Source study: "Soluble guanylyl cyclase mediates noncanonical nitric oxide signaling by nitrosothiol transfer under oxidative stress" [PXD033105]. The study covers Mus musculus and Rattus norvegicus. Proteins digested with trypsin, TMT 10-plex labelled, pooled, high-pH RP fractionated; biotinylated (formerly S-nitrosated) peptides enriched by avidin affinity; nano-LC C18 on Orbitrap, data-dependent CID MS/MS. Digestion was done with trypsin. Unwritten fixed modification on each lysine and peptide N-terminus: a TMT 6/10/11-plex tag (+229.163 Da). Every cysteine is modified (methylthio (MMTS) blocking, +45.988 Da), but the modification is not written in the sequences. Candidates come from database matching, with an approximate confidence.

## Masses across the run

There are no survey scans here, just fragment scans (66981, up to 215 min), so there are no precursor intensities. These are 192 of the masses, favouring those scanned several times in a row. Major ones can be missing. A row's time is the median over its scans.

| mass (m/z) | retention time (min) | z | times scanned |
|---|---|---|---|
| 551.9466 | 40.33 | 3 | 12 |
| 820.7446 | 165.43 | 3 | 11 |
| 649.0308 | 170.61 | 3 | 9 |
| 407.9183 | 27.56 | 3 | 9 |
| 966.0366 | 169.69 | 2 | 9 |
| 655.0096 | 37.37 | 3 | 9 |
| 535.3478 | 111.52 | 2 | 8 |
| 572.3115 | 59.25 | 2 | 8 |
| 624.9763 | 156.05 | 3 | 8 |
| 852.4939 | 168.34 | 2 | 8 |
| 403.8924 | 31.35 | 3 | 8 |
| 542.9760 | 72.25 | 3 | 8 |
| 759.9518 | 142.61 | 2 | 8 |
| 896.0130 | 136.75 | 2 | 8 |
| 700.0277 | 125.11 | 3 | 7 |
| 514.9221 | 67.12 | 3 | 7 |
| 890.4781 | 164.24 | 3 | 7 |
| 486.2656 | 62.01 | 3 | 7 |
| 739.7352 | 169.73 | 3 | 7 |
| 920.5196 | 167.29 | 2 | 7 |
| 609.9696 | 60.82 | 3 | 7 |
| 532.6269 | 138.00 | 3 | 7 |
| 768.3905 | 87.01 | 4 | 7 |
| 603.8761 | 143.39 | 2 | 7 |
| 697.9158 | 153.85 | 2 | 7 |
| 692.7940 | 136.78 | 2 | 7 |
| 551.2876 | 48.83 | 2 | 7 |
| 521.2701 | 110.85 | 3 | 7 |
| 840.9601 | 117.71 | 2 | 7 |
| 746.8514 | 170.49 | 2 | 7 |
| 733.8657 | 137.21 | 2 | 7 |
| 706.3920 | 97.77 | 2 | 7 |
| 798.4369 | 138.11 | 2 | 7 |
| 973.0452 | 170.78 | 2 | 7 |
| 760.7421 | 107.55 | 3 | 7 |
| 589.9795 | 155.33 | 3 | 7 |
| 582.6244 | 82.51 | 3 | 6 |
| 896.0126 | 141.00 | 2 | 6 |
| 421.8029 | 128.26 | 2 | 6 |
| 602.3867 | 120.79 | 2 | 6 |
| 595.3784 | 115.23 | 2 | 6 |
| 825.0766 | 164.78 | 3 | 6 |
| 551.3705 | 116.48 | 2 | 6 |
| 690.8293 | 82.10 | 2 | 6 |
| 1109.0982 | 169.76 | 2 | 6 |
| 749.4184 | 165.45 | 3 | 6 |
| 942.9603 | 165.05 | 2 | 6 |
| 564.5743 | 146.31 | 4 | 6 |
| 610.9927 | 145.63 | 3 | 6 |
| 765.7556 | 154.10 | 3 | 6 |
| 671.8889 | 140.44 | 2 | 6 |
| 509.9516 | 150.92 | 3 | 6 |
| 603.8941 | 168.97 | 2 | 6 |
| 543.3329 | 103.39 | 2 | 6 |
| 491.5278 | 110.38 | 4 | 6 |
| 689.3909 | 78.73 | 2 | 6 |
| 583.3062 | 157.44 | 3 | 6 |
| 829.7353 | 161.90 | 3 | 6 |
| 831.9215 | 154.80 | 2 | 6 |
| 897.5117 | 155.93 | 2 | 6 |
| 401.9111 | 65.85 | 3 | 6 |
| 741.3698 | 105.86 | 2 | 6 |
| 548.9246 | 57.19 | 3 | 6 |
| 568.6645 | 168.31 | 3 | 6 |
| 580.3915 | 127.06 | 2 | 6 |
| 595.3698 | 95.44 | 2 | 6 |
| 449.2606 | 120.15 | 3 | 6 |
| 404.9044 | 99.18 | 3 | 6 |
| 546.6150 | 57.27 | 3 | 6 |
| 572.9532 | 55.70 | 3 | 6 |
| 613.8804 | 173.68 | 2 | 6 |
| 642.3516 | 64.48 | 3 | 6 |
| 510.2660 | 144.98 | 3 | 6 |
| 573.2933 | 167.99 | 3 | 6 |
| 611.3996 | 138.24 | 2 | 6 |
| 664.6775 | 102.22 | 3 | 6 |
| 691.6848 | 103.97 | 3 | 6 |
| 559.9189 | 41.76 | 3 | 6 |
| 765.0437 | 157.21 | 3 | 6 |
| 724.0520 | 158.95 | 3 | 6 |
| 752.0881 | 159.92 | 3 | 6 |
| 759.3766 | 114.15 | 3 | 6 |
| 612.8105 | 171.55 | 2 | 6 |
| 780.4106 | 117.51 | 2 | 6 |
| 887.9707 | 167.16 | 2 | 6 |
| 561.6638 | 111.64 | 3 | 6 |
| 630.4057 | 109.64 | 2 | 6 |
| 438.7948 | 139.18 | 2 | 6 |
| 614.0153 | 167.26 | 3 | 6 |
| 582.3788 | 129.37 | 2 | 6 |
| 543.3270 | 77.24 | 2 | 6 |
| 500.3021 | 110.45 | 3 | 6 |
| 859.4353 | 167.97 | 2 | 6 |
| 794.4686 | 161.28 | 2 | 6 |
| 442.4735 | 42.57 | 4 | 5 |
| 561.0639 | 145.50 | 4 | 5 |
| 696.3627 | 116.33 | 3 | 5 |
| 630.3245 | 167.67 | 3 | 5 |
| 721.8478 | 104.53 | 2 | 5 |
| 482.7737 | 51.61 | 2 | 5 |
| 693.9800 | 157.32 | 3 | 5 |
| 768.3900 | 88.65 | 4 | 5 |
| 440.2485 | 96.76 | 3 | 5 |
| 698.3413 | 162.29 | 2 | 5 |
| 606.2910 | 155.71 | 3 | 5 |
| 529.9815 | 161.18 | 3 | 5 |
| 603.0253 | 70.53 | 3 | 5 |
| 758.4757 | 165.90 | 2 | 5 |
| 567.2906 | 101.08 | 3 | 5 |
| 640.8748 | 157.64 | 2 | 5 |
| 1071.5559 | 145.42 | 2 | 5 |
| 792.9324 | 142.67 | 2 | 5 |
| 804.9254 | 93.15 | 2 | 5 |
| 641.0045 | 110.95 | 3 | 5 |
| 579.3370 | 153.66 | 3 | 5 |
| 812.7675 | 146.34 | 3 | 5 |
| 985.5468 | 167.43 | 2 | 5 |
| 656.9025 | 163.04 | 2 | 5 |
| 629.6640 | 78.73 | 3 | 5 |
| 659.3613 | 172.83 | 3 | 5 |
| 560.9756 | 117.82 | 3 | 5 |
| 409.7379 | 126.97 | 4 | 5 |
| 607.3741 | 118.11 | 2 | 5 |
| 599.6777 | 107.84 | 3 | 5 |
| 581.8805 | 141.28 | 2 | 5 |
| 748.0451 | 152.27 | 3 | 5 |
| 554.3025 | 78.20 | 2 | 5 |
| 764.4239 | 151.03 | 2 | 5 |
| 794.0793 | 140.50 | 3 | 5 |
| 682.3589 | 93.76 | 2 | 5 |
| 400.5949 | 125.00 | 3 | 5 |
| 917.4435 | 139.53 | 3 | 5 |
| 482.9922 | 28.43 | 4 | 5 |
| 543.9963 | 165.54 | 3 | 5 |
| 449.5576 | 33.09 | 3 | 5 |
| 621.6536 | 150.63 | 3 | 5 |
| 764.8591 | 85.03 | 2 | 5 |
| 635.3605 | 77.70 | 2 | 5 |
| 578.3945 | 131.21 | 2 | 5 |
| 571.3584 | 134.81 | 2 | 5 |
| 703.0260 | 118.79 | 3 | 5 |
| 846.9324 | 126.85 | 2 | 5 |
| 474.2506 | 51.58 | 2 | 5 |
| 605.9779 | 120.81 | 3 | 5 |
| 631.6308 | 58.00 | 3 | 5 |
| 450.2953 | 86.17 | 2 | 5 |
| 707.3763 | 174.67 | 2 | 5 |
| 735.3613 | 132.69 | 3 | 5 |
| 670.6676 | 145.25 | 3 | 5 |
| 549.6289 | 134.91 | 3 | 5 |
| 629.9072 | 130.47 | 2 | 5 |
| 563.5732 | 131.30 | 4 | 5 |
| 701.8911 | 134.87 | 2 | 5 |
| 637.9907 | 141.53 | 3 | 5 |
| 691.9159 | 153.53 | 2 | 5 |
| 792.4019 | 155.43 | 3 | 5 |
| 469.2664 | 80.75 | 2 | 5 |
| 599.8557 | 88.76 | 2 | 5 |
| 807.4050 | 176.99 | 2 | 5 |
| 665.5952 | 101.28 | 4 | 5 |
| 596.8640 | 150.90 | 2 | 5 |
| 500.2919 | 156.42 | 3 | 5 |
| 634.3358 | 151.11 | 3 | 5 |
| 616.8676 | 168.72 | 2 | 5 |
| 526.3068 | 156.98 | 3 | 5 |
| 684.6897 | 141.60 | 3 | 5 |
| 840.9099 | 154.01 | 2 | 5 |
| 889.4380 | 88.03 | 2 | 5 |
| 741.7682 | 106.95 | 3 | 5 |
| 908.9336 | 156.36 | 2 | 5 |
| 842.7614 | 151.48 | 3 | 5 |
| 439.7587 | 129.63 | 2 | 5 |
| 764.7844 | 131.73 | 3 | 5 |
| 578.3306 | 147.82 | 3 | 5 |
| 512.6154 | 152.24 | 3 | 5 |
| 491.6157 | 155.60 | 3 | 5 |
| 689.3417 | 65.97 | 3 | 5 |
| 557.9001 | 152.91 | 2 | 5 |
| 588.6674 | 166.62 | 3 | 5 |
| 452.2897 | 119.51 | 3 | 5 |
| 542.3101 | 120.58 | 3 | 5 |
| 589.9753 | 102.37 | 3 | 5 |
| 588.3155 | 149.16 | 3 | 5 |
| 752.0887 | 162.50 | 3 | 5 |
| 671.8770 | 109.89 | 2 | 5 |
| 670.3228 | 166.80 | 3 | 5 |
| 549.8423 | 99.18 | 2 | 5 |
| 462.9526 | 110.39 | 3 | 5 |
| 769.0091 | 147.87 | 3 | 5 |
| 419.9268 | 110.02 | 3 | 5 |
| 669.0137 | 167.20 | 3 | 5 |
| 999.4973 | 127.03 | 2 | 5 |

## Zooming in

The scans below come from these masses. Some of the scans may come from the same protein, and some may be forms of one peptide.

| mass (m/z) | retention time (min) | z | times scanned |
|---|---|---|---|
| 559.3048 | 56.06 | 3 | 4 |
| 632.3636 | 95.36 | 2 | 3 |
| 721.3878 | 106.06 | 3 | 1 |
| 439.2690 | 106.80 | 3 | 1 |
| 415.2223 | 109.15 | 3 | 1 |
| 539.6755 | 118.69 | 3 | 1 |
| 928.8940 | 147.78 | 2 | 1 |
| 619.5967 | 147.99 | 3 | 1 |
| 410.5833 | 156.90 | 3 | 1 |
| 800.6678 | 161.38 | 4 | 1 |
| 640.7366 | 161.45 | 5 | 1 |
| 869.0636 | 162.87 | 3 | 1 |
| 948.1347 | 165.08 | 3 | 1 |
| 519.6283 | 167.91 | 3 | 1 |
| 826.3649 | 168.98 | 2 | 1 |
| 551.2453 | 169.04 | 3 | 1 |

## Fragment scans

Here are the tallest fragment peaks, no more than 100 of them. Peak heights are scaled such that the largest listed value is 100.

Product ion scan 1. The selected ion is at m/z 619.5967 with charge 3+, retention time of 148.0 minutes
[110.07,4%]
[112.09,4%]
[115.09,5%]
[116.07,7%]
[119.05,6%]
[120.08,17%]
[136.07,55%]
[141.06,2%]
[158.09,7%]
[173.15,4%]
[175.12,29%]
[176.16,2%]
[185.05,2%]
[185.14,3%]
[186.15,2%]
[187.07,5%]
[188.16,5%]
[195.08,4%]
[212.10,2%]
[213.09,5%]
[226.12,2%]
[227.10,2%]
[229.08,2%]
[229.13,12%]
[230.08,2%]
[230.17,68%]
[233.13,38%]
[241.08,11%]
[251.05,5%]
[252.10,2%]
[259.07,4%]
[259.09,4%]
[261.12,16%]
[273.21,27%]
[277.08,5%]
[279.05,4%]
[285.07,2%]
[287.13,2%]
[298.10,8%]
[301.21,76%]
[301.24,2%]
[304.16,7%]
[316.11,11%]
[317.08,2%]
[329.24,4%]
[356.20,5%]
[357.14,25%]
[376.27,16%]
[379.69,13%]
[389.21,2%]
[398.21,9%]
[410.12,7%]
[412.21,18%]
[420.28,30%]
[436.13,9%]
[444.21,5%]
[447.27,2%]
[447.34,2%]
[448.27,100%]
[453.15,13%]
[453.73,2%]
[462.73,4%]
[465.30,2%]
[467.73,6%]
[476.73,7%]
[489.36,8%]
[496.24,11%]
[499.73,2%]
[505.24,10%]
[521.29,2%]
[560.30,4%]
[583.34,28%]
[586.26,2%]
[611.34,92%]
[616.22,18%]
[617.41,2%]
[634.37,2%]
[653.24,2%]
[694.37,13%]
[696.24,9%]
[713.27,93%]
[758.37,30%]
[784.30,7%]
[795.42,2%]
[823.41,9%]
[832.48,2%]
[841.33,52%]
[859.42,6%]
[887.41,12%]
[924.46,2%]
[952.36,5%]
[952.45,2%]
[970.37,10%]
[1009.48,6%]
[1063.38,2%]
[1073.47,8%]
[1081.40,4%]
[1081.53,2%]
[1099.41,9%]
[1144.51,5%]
Plausible peptides:
  AFYM[+15.9949]EEGAPYCER | near certain, 99%
Protein: PDZ and LIM domain protein 7 (Pdlim7, Q9Z1Z9, Rattus norvegicus)
Marked peaks: 112.09 = immonium R-17; 120.08 = immonium F; 136.07 = immonium Y; 158.09 = y1-17; 175.12 = y1; 187.07 = int. EG; 226.12 = int. GAP; 230.17 = cleaved tag; 233.13 = int. PY-28; 241.08 = int. EE-18; 251.05 = int. CE-28; 259.07 = int. M[+15.9949]E-18; 259.09 = int. EE; 261.12 = int. PY; 273.21 = a1; 277.08 = int. M[+15.9949]E; 279.05 = int. CE; 287.13 = y2-17; 298.10 = int. EEG-18; 301.21 = b1; 304.16 = y2; 316.11 = int. EEG; 357.14 = y5^2; 410.12 = int. PYC; 420.28 = a2; 436.13 = y3-17; 448.27 = b2; 453.15 = y3; 583.34 = a3; 611.34 = b3; 616.22 = y4; 694.37 = b4-64; 696.24 = y5-17; 713.27 = y5; 758.37 = b4; 784.30 = y6; 823.41 = b5-64; 841.33 = y7; 859.42 = a5; 887.41 = b5; 952.36 = y8-18; 952.45 = b6-64; 970.37 = y8; 1009.48 = b7-64; 1073.47 = b7; 1081.40 = y9-18; 1099.41 = y9; 1144.51 = b8

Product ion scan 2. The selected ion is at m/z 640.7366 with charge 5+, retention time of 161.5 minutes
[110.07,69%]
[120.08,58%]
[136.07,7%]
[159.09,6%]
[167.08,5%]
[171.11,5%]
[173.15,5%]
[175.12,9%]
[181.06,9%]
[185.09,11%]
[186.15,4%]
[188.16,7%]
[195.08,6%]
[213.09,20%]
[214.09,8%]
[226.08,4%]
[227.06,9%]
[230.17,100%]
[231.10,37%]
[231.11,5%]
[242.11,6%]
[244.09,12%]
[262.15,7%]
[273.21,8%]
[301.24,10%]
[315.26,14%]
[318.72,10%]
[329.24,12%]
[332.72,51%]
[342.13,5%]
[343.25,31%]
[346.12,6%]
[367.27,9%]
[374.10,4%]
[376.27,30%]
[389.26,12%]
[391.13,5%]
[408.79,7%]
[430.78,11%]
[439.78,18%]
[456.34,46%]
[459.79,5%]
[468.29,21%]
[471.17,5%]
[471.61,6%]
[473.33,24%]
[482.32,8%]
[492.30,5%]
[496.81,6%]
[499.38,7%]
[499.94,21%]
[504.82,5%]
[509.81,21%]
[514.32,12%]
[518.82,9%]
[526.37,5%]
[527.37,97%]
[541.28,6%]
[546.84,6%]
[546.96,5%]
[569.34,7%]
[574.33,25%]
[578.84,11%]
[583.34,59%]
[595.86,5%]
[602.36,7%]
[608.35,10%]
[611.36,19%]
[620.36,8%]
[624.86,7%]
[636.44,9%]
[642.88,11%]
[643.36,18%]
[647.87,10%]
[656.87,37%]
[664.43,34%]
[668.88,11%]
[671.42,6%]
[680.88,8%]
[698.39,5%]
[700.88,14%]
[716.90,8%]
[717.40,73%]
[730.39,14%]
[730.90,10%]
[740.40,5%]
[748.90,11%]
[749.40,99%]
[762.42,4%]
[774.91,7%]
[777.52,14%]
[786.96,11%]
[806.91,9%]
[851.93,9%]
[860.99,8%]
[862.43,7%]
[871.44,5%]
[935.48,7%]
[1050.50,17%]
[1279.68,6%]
Plausible peptides:
  ILAHLTGTEFM[+15.9949]QDPDEEFM[+15.9949]KK | near certain, 99%
Protein: PDZ and LIM domain protein 7 (Pdlim7, Q9Z1Z9, Rattus norvegicus)
Marked peaks: 110.07 = immonium H; 120.08 = immonium F; 185.09 = int. DP-28; 213.09 = int. DP; 230.17 = cleaved tag; 231.10 = int. TE; 244.09 = int. QD; 315.26 = a1; 332.72 = b4^2; 342.13 = int. PDE; 343.25 = b1; 367.27 = y2^2; 376.27 = y1; 389.26 = b5^2; 391.13 = int. M[+15.9949]QD; 430.78 = b6-18^2; 439.78 = b6^2; 456.34 = b2; 468.29 = b7^2; 471.17 = int. PDEE; 482.32 = y4-64^2; 499.38 = a3; 499.94 = y8^3; 509.81 = b8-18^2; 514.32 = y4^2; 518.82 = b8^2; 527.37 = b3; 546.84 = y5-64^2; 574.33 = b9-18^2; 578.84 = y5^2; 583.34 = b9^2; 611.36 = y6-64^2; 636.44 = a4; 643.36 = y6^2; 647.87 = b10-18^2; 656.87 = b10^2; 664.43 = b4; 668.88 = y7-64^2; 700.88 = y7^2; 717.40 = y8-64^2; 730.39 = b11^2; 740.40 = y8-18^2; 749.40 = y8^2; 774.91 = y9-64^2; 777.52 = b5; 806.91 = y9^2; 851.93 = b13^2; 862.43 = y10-17^2

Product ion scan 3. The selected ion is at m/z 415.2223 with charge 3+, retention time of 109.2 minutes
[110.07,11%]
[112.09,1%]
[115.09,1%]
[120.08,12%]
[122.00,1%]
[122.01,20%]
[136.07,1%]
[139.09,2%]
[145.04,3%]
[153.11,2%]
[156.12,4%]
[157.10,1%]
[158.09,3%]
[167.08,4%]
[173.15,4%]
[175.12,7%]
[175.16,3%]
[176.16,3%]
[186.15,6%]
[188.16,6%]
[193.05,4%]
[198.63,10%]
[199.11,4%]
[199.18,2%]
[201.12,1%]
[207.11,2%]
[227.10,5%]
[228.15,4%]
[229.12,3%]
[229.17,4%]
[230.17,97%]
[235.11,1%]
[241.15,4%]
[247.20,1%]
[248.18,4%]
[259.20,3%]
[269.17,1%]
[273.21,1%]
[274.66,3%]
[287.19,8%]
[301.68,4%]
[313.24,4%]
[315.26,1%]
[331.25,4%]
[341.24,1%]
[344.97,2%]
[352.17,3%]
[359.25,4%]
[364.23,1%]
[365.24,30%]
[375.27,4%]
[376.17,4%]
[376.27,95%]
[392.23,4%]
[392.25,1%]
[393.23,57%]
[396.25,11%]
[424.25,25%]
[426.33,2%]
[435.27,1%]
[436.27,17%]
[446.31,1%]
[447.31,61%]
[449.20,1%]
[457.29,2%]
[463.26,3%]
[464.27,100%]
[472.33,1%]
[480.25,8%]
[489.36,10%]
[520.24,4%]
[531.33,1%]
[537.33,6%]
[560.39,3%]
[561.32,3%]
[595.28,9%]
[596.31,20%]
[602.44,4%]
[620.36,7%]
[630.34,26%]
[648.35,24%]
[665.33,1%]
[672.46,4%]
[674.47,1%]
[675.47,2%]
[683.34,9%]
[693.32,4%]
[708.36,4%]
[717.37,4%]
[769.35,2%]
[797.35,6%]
Plausible peptides:
  YAPSCAK | near certain, 99%
Protein: PDZ and LIM domain protein 7 (Pdlim7, Q9Z1Z9, Rattus norvegicus)
Marked peaks: 136.07 = immonium Y; 230.17 = cleaved tag; 359.25 = y1-17; 365.24 = a1; 376.27 = y1; 393.23 = b1; 436.27 = a2; 447.31 = y2; 464.27 = b2; 561.32 = b3; 596.31 = y3; 620.36 = a4; 630.34 = b4-18; 648.35 = b4; 665.33 = y4-18; 683.34 = y4; 769.35 = a5; 797.35 = b5
Probable co-eluting peptide: GHLLDSFAR (3+, m/z 415.57): 175.12 = y1; 424.25 = b2; 480.25 = y4; 537.33 = b3; 595.28 = y5; 708.36 = y6

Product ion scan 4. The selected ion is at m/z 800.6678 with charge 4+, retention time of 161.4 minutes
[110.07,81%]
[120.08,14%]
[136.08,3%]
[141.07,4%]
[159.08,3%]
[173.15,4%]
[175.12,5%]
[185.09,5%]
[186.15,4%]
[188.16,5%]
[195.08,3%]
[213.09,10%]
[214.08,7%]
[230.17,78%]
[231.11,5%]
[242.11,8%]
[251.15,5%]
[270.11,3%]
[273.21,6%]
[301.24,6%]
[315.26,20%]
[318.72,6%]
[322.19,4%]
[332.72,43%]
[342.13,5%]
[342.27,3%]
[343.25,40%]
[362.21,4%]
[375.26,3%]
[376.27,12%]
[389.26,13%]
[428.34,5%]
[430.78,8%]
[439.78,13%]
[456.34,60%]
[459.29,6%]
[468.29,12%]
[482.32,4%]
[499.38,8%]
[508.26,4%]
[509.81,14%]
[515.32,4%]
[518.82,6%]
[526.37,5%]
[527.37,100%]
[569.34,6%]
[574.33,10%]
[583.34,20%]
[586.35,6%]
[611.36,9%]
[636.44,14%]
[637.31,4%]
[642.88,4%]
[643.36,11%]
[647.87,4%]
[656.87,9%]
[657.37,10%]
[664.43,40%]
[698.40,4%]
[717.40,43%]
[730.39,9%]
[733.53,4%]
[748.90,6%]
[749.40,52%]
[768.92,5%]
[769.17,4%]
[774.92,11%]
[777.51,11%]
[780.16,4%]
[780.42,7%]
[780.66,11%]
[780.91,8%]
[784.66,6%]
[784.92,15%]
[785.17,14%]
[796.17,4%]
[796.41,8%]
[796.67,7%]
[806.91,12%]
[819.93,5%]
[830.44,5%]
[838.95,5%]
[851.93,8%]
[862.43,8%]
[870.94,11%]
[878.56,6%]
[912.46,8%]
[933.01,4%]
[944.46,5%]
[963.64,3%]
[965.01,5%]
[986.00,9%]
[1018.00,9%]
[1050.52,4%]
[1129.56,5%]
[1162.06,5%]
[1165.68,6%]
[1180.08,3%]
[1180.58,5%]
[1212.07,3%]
Same neutral mass as scan 2, in a different charge state and at about the same time. The peaks in common include scan 2's b9^2, b10^2, b11^2, b13^2, y1, y6^2, y8^2 and y9^2.
Plausible peptides:
  ILAHLTGTEFM[+15.9949]QDPDEEFM[+15.9949]KK | near certain, 99%
Protein: PDZ and LIM domain protein 7 (Pdlim7, Q9Z1Z9, Rattus norvegicus)
Marked peaks: 110.07 = immonium H; 120.08 = immonium F; 141.07 = int. TG-18; 159.08 = int. TG; 185.09 = int. DP-28; 213.09 = int. DP; 230.17 = cleaved tag; 251.15 = int. HL; 315.26 = a1; 322.19 = int. LAH; 332.72 = b4^2; 342.13 = int. PDE; 343.25 = b1; 376.27 = y1; 389.26 = b5^2; 428.34 = a2; 430.78 = b6-18^2; 439.78 = b6^2; 456.34 = b2; 459.29 = b7-18^2; 468.29 = b7^2; 499.38 = a3; 509.81 = b8-18^2; 518.82 = b8^2; 527.37 = b3; 574.33 = b9-18^2; 583.34 = b9^2; 611.36 = y6-64^2; 636.44 = a4; 643.36 = y6^2; 647.87 = b10-18^2; 656.87 = b10^2; 657.37 = b10^2 iso1; 664.43 = b4; 717.40 = y8-64^2; 730.39 = b11^2; 733.53 = y2; 749.40 = y8^2; 774.92 = y9-64^2; 777.51 = b5; 784.66 = precursor-64^4; 784.92 = precursor-64^4 iso1; 785.17 = precursor-64^4 iso2; 796.17 = precursor-18^4; 796.41 = precursor-17^4; 796.67 = precursor-17^4 iso1; 806.91 = y9^2; 838.95 = y10-64^2; 851.93 = b13^2; 862.43 = y10-17^2; 870.94 = y10^2; 878.56 = b6; 912.46 = y11-64^2; 944.46 = y11^2; 963.64 = y4-64; 986.00 = y12-64^2; 1018.00 = y12^2; 1165.68 = b9; 1212.07 = y16^2

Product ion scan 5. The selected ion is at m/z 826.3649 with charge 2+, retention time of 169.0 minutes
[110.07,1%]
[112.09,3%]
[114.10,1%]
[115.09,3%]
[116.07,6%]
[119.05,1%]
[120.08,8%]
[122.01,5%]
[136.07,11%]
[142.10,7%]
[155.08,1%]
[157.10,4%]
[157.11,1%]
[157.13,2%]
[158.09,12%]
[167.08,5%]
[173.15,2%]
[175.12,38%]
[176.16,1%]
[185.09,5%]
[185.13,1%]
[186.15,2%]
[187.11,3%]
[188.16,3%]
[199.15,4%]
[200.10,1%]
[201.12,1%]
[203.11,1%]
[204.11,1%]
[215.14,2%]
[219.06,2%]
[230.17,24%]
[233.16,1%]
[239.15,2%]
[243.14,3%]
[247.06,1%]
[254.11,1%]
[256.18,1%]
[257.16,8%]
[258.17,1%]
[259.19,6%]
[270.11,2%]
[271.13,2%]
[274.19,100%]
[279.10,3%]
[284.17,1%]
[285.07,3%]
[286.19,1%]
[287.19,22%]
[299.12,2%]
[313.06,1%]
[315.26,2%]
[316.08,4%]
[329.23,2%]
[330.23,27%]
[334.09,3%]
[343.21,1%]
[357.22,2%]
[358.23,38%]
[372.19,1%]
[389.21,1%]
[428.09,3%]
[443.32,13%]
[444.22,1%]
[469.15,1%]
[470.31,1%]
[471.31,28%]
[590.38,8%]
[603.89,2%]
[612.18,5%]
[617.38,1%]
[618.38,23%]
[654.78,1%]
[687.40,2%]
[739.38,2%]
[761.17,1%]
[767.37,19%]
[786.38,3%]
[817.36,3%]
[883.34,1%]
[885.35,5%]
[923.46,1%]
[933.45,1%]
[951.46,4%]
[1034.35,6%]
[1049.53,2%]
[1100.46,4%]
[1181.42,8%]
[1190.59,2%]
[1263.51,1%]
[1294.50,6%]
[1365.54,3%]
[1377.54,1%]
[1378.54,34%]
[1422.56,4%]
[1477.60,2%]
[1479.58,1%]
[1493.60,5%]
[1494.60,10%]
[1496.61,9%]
Plausible peptides:
  GAIFCPSCYDVR | near certain, 99%
Protein: PDZ and LIM domain protein 7 (Pdlim7, Q9Z1Z9, Rattus norvegicus)
Marked peaks: 112.09 = immonium R-17; 120.08 = immonium F; 136.07 = immonium Y; 157.10 = int. PS-28; 157.11 = y1-18; 157.13 = int. AI-28; 158.09 = y1-17; 167.08 = int. PS-18; 175.12 = y1; 185.09 = int. PS; 185.13 = int. AI; 219.06 = int. CP-28; 230.17 = cleaved tag; 247.06 = int. CP; 256.18 = y2-18; 257.16 = y2-17; 259.19 = a1; 274.19 = y2; 279.10 = int. YD; 285.07 = int. CY-28; 287.19 = b1; 313.06 = int. CY; 316.08 = int. CPS-18; 330.23 = a2; 334.09 = int. CPS; 358.23 = b2; 372.19 = y3-17; 389.21 = y3; 428.09 = int. CYD; 443.32 = a3; 471.31 = b3; 590.38 = a4; 612.18 = int. PSCYD; 618.38 = b4; 739.38 = a5; 767.37 = b5; 817.36 = precursor-18^2; 885.35 = y7; 923.46 = a7; 933.45 = b7-18; 951.46 = b7; 1034.35 = y8; 1100.46 = b8; 1181.42 = y9; 1263.51 = b9; 1294.50 = y10; 1365.54 = y11; 1378.54 = b10; 1477.60 = b11

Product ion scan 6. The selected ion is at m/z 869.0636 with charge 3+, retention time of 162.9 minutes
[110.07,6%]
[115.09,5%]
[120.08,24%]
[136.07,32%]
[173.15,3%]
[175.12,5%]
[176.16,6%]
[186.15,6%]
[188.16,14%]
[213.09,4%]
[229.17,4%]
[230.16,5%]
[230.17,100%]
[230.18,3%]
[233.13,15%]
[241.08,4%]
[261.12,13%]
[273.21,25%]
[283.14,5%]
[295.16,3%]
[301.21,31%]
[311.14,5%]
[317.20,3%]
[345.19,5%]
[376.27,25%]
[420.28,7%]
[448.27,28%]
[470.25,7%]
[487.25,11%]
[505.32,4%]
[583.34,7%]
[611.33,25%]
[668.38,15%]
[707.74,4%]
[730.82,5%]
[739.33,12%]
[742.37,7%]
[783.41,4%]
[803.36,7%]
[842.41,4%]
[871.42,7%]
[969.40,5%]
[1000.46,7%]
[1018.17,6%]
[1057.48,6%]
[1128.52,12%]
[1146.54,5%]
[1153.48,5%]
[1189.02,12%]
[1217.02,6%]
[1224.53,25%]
Relative to scan 1, this peptide measures about 748.40 Da heavier. Recurring here: that scan's b1, b2 and b3.
Plausible peptides:
  AFYMEEGAPYCERDYEK | near certain, 99%
Protein: PDZ and LIM domain protein 7 (Pdlim7, Q9Z1Z9, Rattus norvegicus)
Marked peaks: 120.08 = immonium F; 136.07 = immonium Y; 230.17 = cleaved tag; 233.13 = int. PY-28; 261.12 = int. PY; 273.21 = a1; 283.14 = int. FY-28; 301.21 = b1; 311.14 = int. FY; 376.27 = y1; 420.28 = a2; 448.27 = b2; 470.25 = y5^2; 505.32 = y2; 583.34 = a3; 611.33 = b3; 668.38 = y3; 730.82 = y9-17^2; 739.33 = y9^2; 742.37 = b4; 783.41 = y4; 803.36 = y11^2; 871.42 = b5; 969.40 = b14^2; 1000.46 = b6; 1057.48 = b7; 1128.52 = b8

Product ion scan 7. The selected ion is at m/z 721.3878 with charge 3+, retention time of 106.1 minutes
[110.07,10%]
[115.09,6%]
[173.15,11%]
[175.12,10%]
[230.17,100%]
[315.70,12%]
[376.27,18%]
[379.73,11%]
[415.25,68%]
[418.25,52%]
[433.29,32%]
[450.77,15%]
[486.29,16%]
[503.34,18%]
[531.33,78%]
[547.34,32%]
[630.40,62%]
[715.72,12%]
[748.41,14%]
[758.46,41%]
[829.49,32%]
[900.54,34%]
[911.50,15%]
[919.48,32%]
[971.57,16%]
Plausible peptides:
  TSIVQAAAGGGTGGGSNNGK | near certain, 99%
Protein: PDZ and LIM domain protein 7 (Pdlim7, Q9Z1Z9, Rattus norvegicus)
Marked peaks: 230.17 = cleaved tag; 376.27 = y1; 418.25 = b2; 433.29 = y2; 503.34 = a3; 531.33 = b3; 547.34 = y3; 630.40 = b4; 715.72 = precursor-17^3; 748.41 = y5; 758.46 = b5; 829.49 = b6; 900.54 = b7; 919.48 = y8; 971.57 = b8

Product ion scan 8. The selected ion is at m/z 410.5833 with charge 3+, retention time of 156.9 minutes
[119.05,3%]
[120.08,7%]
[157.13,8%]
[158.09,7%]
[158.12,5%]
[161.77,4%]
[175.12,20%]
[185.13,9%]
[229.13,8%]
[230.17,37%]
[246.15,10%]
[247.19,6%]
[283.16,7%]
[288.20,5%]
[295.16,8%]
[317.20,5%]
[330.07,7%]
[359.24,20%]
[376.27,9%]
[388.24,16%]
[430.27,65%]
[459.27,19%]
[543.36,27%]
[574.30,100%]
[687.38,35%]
Plausible peptides:
  SAADIIALAR | near certain, 99%
Protein: Dihydropyrimidinase-related protein 1 (Crmp1, Q62950, Rattus norvegicus)
Marked peaks: 157.13 = int. IA-28; 158.09 = y1-17; 175.12 = y1; 185.13 = int. IA; 229.13 = y2-17; 230.17 = cleaved tag; 246.15 = y2; 317.20 = b1; 359.24 = y3; 388.24 = b2; 430.27 = y4; 459.27 = b3; 543.36 = y5; 574.30 = b4; 687.38 = b5

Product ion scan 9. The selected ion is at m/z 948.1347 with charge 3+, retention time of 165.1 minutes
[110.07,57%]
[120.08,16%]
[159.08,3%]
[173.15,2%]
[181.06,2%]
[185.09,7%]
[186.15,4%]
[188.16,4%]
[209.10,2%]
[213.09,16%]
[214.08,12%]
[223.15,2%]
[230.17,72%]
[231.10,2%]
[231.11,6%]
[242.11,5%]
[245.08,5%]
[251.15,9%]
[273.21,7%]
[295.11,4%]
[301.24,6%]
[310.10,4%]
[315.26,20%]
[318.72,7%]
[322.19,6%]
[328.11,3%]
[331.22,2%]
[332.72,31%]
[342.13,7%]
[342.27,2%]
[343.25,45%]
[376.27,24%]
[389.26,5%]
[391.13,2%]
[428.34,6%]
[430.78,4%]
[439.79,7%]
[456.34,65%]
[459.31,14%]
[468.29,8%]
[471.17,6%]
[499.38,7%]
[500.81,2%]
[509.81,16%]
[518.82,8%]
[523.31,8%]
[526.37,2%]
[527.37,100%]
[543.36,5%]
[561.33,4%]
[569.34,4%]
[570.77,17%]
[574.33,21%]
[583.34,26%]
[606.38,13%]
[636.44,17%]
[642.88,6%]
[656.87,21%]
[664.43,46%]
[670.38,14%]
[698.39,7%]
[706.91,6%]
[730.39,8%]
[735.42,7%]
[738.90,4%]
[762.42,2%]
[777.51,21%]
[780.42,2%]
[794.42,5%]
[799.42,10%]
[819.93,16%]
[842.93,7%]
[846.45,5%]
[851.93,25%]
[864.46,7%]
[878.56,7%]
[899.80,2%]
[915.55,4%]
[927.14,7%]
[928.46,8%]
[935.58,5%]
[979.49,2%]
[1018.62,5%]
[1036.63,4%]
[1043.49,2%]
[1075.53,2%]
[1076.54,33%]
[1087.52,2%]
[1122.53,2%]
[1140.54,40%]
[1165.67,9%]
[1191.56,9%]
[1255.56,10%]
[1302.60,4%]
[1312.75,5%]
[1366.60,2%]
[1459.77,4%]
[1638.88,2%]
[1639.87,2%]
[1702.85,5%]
Compared with scan 4, this peptide measures about 357.26 Da lighter. Shared peaks include scan 4's b7^2, b8^2, b9, b9^2, b10^2, b11^2, b13^2 and y1. Shifted by that mass, divided by the ion's charge: scan 4's y8^2 to 570.77 (y7^2 here).
Plausible peptides:
  ILAHLTGTEFM[+15.9949]QDPDEEFM[+15.9949]K | near certain, 99%
Protein: PDZ and LIM domain protein 7 (Pdlim7, Q9Z1Z9, Rattus norvegicus)
Marked peaks: 110.07 = immonium H; 120.08 = immonium F; 159.08 = int. TG; 185.09 = int. DP-28; 209.10 = int. AH; 213.09 = int. DP; 223.15 = int. HL-28; 230.17 = cleaved tag; 231.10 = int. TE; 245.08 = int. DE; 251.15 = int. HL; 295.11 = int. FM[+15.9949]; 315.26 = a1; 322.19 = int. LAH; 328.11 = int. DPD; 332.72 = b4^2; 342.13 = int. PDE; 343.25 = b1; 376.27 = y1; 389.26 = b5^2; 391.13 = int. M[+15.9949]QD; 428.34 = a2; 430.78 = b6-18^2; 439.79 = b6^2; 456.34 = b2; 468.29 = b7^2; 471.17 = int. PDEE; 499.38 = a3; 509.81 = b8-18^2; 518.82 = b8^2; 523.31 = y2; 527.37 = b3; 570.77 = y7^2; 574.33 = b9-18^2; 583.34 = b9^2; 606.38 = y3-64; 636.44 = a4; 656.87 = b10^2; 664.43 = b4; 670.38 = y3; 730.39 = b11^2; 735.42 = y4-64; 777.51 = b5; 794.42 = b12^2; 799.42 = y4; 842.93 = b13-18^2; 851.93 = b13^2; 864.46 = y5-64; 878.56 = b6; 928.46 = y5; 935.58 = b7; 979.49 = y6-64; 1018.62 = b8-18; 1036.63 = b8; 1043.49 = y6; 1076.54 = y7-64; 1122.53 = y7-18; 1140.54 = y7; 1165.67 = b9; 1191.56 = y8-64; 1255.56 = y8; 1312.75 = b10; 1366.60 = y9-17; 1459.77 = b11; 1702.85 = b13

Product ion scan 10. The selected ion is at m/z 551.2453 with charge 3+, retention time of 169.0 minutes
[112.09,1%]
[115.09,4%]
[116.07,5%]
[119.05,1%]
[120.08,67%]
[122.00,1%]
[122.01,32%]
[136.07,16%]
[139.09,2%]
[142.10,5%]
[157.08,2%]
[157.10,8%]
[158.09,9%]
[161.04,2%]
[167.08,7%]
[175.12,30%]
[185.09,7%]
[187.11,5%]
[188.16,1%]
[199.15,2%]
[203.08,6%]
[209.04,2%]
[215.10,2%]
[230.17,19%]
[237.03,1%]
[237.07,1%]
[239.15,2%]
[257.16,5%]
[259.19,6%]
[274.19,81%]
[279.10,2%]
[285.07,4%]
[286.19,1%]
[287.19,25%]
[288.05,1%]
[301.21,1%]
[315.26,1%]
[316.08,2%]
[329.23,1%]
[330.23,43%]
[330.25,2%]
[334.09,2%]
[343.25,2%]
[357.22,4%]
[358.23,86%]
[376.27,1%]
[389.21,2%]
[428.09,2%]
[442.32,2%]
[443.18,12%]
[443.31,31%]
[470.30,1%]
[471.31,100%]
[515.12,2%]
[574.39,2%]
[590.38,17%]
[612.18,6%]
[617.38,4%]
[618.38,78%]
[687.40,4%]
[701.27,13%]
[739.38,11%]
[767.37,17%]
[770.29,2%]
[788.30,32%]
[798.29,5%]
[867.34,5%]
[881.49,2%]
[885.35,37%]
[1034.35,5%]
The same neutral mass as scan 5, in a different charge state and at about the same time. Shared peaks include scan 5's b3, b4, b5, y1, y2, y3, y7 and y8.
Plausible peptides:
  GAIFCPSCYDVR | near certain, 99%
Protein: PDZ and LIM domain protein 7 (Pdlim7, Q9Z1Z9, Rattus norvegicus)
Marked peaks: 112.09 = immonium R-17; 120.08 = immonium F; 136.07 = immonium Y; 157.10 = int. PS-28; 158.09 = y1-17; 167.08 = int. PS-18; 175.12 = y1; 185.09 = int. PS; 187.11 = int. DV-28; 209.04 = int. SC-28; 215.10 = int. DV; 230.17 = cleaved tag; 237.03 = int. SC; 257.16 = y2-17; 259.19 = a1; 274.19 = y2; 279.10 = int. YD; 287.19 = b1; 316.08 = int. CPS-18; 330.23 = a2; 334.09 = int. CPS; 358.23 = b2; 389.21 = y3; 428.09 = int. CYD; 443.18 = y7^2; 443.31 = a3; 471.31 = b3; 515.12 = int. SCYD; 590.38 = a4; 612.18 = int. PSCYD; 618.38 = b4; 701.27 = y5; 739.38 = a5; 767.37 = b5; 770.29 = y6-18; 788.30 = y6; 867.34 = y7-18; 885.35 = y7; 1034.35 = y8

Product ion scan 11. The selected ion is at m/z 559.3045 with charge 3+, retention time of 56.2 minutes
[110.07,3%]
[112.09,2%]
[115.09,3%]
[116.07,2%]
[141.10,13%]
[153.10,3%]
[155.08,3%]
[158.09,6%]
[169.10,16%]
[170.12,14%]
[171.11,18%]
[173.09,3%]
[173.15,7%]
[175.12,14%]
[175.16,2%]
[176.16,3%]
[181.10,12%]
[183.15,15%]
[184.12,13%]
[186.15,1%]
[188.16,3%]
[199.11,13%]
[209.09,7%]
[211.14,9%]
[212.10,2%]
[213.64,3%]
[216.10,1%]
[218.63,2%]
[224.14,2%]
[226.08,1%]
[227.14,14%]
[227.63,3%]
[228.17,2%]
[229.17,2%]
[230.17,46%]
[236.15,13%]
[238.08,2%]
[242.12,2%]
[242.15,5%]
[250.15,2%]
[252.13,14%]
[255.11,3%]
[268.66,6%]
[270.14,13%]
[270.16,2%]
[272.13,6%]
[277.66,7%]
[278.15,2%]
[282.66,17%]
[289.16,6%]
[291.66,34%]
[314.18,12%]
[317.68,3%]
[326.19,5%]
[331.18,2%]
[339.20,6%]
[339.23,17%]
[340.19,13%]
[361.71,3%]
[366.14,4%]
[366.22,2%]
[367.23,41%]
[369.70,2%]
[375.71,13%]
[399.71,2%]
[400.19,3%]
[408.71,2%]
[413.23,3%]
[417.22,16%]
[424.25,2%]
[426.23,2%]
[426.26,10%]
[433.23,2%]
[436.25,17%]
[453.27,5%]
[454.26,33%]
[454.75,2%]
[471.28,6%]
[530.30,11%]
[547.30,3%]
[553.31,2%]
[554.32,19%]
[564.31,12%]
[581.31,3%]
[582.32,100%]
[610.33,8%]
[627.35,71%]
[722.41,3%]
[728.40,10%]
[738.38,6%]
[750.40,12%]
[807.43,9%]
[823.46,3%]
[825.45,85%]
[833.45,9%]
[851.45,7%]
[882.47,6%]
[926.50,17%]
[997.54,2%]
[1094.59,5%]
Plausible peptides:
  HSQPATPTPLQNR | near certain, 99%
Protein: PDZ and LIM domain protein 7 (Pdlim7, Q9Z1Z9, Rattus norvegicus)
Marked peaks: 110.07 = immonium H; 112.09 = immonium R-17; 141.10 = int. PA-28; 155.08 = int. AT-18; 158.09 = y1-17; 169.10 = int. PA; 171.11 = int. TP-28; 173.09 = int. AT; 175.12 = y1; 181.10 = int. TP-18; 183.15 = int. PL-28; 184.12 = b1^2; 199.11 = int. TP; 211.14 = int. PL; 216.10 = int. SQ; 218.63 = b2-18^2; 227.63 = b2^2; 230.17 = cleaved tag; 242.15 = int. LQ; 252.13 = int. PAT-18; 270.14 = int. PAT; 272.13 = y2-17; 282.66 = b3-18^2; 289.16 = y2; 291.66 = b3^2; 314.18 = y5^2; 331.18 = b4-18^2; 339.20 = int. PLQ; 339.23 = a1; 340.19 = b4^2; 367.23 = b1; 375.71 = b5^2; 400.19 = y3-17; 413.23 = y7^2; 417.22 = y3; 426.23 = b6^2; 426.26 = a2; 436.25 = b2-18; 454.26 = b2; 454.75 = y8-18^2; 530.30 = y4; 553.31 = precursor-18^3; 554.32 = a3; 564.31 = b3-18; 582.32 = b3; 610.33 = y5-17; 627.35 = y5; 722.41 = a5; 728.40 = y6; 750.40 = b5; 807.43 = y7-18; 823.46 = a6; 825.45 = y7; 833.45 = b6-18; 851.45 = b6; 926.50 = y8; 997.54 = y9; 1094.59 = y10

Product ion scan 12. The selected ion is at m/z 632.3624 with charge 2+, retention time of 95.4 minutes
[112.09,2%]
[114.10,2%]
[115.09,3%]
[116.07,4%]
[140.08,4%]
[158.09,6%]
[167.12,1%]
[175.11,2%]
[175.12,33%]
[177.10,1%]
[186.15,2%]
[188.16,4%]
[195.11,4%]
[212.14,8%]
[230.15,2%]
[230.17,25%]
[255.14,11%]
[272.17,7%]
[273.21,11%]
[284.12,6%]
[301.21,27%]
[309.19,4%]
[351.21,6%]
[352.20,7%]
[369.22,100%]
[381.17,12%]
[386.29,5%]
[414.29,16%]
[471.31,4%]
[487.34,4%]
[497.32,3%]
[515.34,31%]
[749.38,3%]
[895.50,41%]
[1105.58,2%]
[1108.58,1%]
Plausible peptides:
  ALTPPADPPR | near certain, 99%
Protein: PDZ and LIM domain protein 7 (Pdlim7, Q9Z1Z9, Rattus norvegicus)
Marked peaks: 112.09 = immonium R-17; 158.09 = y1-17; 167.12 = int. PP-28; 175.12 = y1; 195.11 = int. PP; 230.17 = cleaved tag; 255.14 = y2-17; 272.17 = y2; 273.21 = a1; 284.12 = int. PAD; 301.21 = b1; 351.21 = y3-18; 352.20 = y3-17; 369.22 = y3; 381.17 = int. PPAD; 386.29 = a2; 414.29 = b2; 487.34 = a3; 497.32 = b3-18; 515.34 = b3; 749.38 = y7; 895.50 = b7

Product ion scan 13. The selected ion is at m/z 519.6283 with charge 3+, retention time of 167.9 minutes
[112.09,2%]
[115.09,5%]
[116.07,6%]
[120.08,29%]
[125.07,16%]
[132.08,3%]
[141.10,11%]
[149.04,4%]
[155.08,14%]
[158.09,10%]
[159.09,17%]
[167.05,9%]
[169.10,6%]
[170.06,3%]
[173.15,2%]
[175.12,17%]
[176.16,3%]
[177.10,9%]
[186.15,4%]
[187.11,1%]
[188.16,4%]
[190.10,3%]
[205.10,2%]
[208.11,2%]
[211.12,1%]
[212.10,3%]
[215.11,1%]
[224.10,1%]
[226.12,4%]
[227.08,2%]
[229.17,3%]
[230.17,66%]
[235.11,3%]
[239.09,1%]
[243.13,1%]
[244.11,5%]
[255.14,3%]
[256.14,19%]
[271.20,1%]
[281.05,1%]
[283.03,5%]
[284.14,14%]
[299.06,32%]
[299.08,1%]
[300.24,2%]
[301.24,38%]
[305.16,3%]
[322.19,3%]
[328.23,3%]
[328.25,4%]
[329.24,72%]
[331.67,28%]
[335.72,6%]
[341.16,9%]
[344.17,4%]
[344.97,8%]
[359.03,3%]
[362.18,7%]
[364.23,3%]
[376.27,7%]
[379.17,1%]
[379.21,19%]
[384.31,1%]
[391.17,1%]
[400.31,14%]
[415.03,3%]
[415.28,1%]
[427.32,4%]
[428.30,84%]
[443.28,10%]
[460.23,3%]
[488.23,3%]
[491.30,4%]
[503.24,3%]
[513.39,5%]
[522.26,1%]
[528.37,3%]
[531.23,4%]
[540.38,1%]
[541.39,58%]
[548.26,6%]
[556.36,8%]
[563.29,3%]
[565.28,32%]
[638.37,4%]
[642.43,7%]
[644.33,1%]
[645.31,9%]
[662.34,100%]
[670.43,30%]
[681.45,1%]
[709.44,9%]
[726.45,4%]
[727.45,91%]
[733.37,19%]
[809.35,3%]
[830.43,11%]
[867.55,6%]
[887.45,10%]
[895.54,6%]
Plausible peptides:
  VVLEGPAPWGFR | near certain, 99%
Protein: PDZ and LIM domain protein 7 (Pdlim7, Q9Z1Z9, Rattus norvegicus)
Marked peaks: 112.09 = immonium R-17; 120.08 = immonium F; 141.10 = int. PA-28; 155.08 = int. GP; 158.09 = y1-17; 159.09 = immonium W; 169.10 = int. PA; 175.12 = y1; 177.10 = int. GF-28; 205.10 = int. GF; 226.12 = int. GPA; 230.17 = cleaved tag; 243.13 = int. LE; 244.11 = int. WG; 256.14 = int. PW-28; 284.14 = int. PW; 301.24 = a1; 305.16 = y2-17; 322.19 = y2; 329.24 = b1; 331.67 = y5^2; 341.16 = int. PWG; 362.18 = y3-17; 379.21 = y3; 391.17 = int. WGF; 400.31 = a2; 428.30 = b2; 488.23 = int. PWGF; 513.39 = a3; 541.39 = b3; 548.26 = y4-17; 565.28 = y4; 642.43 = a4; 645.31 = y5-17; 662.34 = y5; 670.43 = b4; 709.44 = b5-18; 727.45 = b5; 733.37 = y6; 830.43 = y7; 867.55 = a7; 887.45 = y8; 895.54 = b7

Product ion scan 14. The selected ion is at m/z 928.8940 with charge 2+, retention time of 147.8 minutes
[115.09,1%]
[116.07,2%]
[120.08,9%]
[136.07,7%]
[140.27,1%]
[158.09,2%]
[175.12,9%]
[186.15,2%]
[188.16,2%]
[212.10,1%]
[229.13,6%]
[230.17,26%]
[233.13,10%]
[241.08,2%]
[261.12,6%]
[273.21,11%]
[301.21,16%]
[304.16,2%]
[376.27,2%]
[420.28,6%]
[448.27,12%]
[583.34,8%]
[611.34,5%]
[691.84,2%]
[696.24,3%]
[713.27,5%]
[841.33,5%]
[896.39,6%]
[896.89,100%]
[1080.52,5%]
Same neutral mass as scan 1, in a different charge state and at about the same time. Recurring here: scan 1's b1, b2, b3, y1, y2, y5 and y7.
Plausible peptides:
  AFYM[+15.9949]EEGAPYCER | near certain, 99%
Protein: PDZ and LIM domain protein 7 (Pdlim7, Q9Z1Z9, Rattus norvegicus)
Marked peaks: 120.08 = immonium F; 136.07 = immonium Y; 158.09 = y1-17; 175.12 = y1; 230.17 = cleaved tag; 273.21 = a1; 301.21 = b1; 304.16 = y2; 420.28 = a2; 448.27 = b2; 583.34 = a3; 611.34 = b3; 696.24 = y5-17; 713.27 = y5; 841.33 = y7; 896.89 = precursor-64^2; 1080.52 = b8-64

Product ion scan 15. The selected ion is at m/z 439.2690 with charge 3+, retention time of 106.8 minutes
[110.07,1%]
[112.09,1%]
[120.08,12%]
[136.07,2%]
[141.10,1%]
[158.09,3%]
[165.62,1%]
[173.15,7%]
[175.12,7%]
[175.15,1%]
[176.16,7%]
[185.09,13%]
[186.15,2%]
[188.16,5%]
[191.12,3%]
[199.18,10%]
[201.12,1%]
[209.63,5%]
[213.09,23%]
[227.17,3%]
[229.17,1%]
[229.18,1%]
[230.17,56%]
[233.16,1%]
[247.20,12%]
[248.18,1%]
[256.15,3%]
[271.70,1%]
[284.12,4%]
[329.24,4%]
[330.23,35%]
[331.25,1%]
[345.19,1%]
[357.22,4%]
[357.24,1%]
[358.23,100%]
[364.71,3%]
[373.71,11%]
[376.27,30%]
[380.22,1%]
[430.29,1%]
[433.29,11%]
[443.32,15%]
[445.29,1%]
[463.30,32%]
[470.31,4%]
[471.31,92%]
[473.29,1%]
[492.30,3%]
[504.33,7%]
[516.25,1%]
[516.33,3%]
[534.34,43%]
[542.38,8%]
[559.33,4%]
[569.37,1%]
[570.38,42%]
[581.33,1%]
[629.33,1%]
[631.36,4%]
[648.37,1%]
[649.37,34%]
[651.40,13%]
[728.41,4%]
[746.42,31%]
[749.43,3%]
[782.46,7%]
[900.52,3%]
Plausible peptides:
  QLVPDASK | near certain, 99%
Protein: PDZ and LIM domain protein 7 (Pdlim7, Q9Z1Z9, Rattus norvegicus)
Marked peaks: 185.09 = int. PD-28; 213.09 = int. PD; 230.17 = cleaved tag; 284.12 = int. PDA; 330.23 = a1; 358.23 = b1; 364.71 = y5-18^2; 373.71 = y5^2; 376.27 = y1; 443.32 = a2; 445.29 = y2-18; 463.30 = y2; 471.31 = b2; 516.33 = y3-18; 534.34 = y3; 542.38 = a3; 570.38 = b3; 631.36 = y4-18; 649.37 = y4; 728.41 = y5-18; 746.42 = y5; 782.46 = b5

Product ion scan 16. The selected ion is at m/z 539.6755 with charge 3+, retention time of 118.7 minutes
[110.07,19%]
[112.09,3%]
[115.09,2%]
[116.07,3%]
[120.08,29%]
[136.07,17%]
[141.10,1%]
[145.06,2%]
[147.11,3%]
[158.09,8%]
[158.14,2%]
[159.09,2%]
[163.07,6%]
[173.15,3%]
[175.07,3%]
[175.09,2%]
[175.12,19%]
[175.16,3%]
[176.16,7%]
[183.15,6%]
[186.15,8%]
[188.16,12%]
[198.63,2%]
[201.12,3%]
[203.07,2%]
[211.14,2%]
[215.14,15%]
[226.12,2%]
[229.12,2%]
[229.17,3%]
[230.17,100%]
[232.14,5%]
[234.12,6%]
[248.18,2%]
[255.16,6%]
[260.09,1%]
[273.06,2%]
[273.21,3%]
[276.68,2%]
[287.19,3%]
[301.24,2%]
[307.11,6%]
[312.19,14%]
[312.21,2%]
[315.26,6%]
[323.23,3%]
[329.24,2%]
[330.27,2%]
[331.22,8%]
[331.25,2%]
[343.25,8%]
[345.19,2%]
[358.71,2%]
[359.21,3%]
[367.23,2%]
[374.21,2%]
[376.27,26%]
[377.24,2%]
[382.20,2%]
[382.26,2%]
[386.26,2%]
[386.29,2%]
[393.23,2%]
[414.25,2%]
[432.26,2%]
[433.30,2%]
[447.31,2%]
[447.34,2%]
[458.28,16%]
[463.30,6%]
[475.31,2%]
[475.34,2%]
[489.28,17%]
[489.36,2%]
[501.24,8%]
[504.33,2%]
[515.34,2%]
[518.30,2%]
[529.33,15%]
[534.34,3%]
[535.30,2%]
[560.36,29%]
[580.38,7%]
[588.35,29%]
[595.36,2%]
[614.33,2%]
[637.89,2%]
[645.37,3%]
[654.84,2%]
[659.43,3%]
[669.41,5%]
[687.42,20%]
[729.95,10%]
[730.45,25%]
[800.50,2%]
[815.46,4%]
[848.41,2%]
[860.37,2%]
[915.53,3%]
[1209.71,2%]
Plausible peptides: unassigned

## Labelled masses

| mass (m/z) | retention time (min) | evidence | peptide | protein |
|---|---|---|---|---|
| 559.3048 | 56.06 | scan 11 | HSQPATPTPLQNR | Pdlim7 |
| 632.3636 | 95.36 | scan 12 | ALTPPADPPR | Pdlim7 |
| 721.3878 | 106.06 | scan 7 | TSIVQAAAGGGTGGGSNNGK | Pdlim7 |
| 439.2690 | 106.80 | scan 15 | QLVPDASK | Pdlim7 |
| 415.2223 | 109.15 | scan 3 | YAPSCAK | Pdlim7 |
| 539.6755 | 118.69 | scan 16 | unassigned | - |
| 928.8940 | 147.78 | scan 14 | AFYM[+15.9949]EEGAPYCER | Pdlim7 |
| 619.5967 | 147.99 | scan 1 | AFYM[+15.9949]EEGAPYCER | Pdlim7 |
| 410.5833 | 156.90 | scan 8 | SAADIIALAR | Crmp1 |
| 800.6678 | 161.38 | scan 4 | ILAHLTGTEFM[+15.9949]QDPDEEFM[+15.9949]KK | Pdlim7 |
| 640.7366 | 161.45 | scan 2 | ILAHLTGTEFM[+15.9949]QDPDEEFM[+15.9949]KK | Pdlim7 |
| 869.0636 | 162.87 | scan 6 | AFYMEEGAPYCERDYEK | Pdlim7 |
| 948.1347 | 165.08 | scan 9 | ILAHLTGTEFM[+15.9949]QDPDEEFM[+15.9949]K | Pdlim7 |
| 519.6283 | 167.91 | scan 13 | VVLEGPAPWGFR | Pdlim7 |
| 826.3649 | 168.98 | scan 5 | GAIFCPSCYDVR | Pdlim7 |
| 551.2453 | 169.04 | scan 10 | GAIFCPSCYDVR | Pdlim7 |

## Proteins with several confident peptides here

- Scans 1, 2, 3, 4, 5, 6, 7, 9, 10, 11, 12, 13, 14 and 15: 11 peptides of PDZ and LIM domain protein 7 (Pdlim7, Q9Z1Z9, Rattus norvegicus). These scans cover residues 6-17, 94-103, 138-145, 169-189, 246-278, 325-343 and 378-394 of its 457 residues.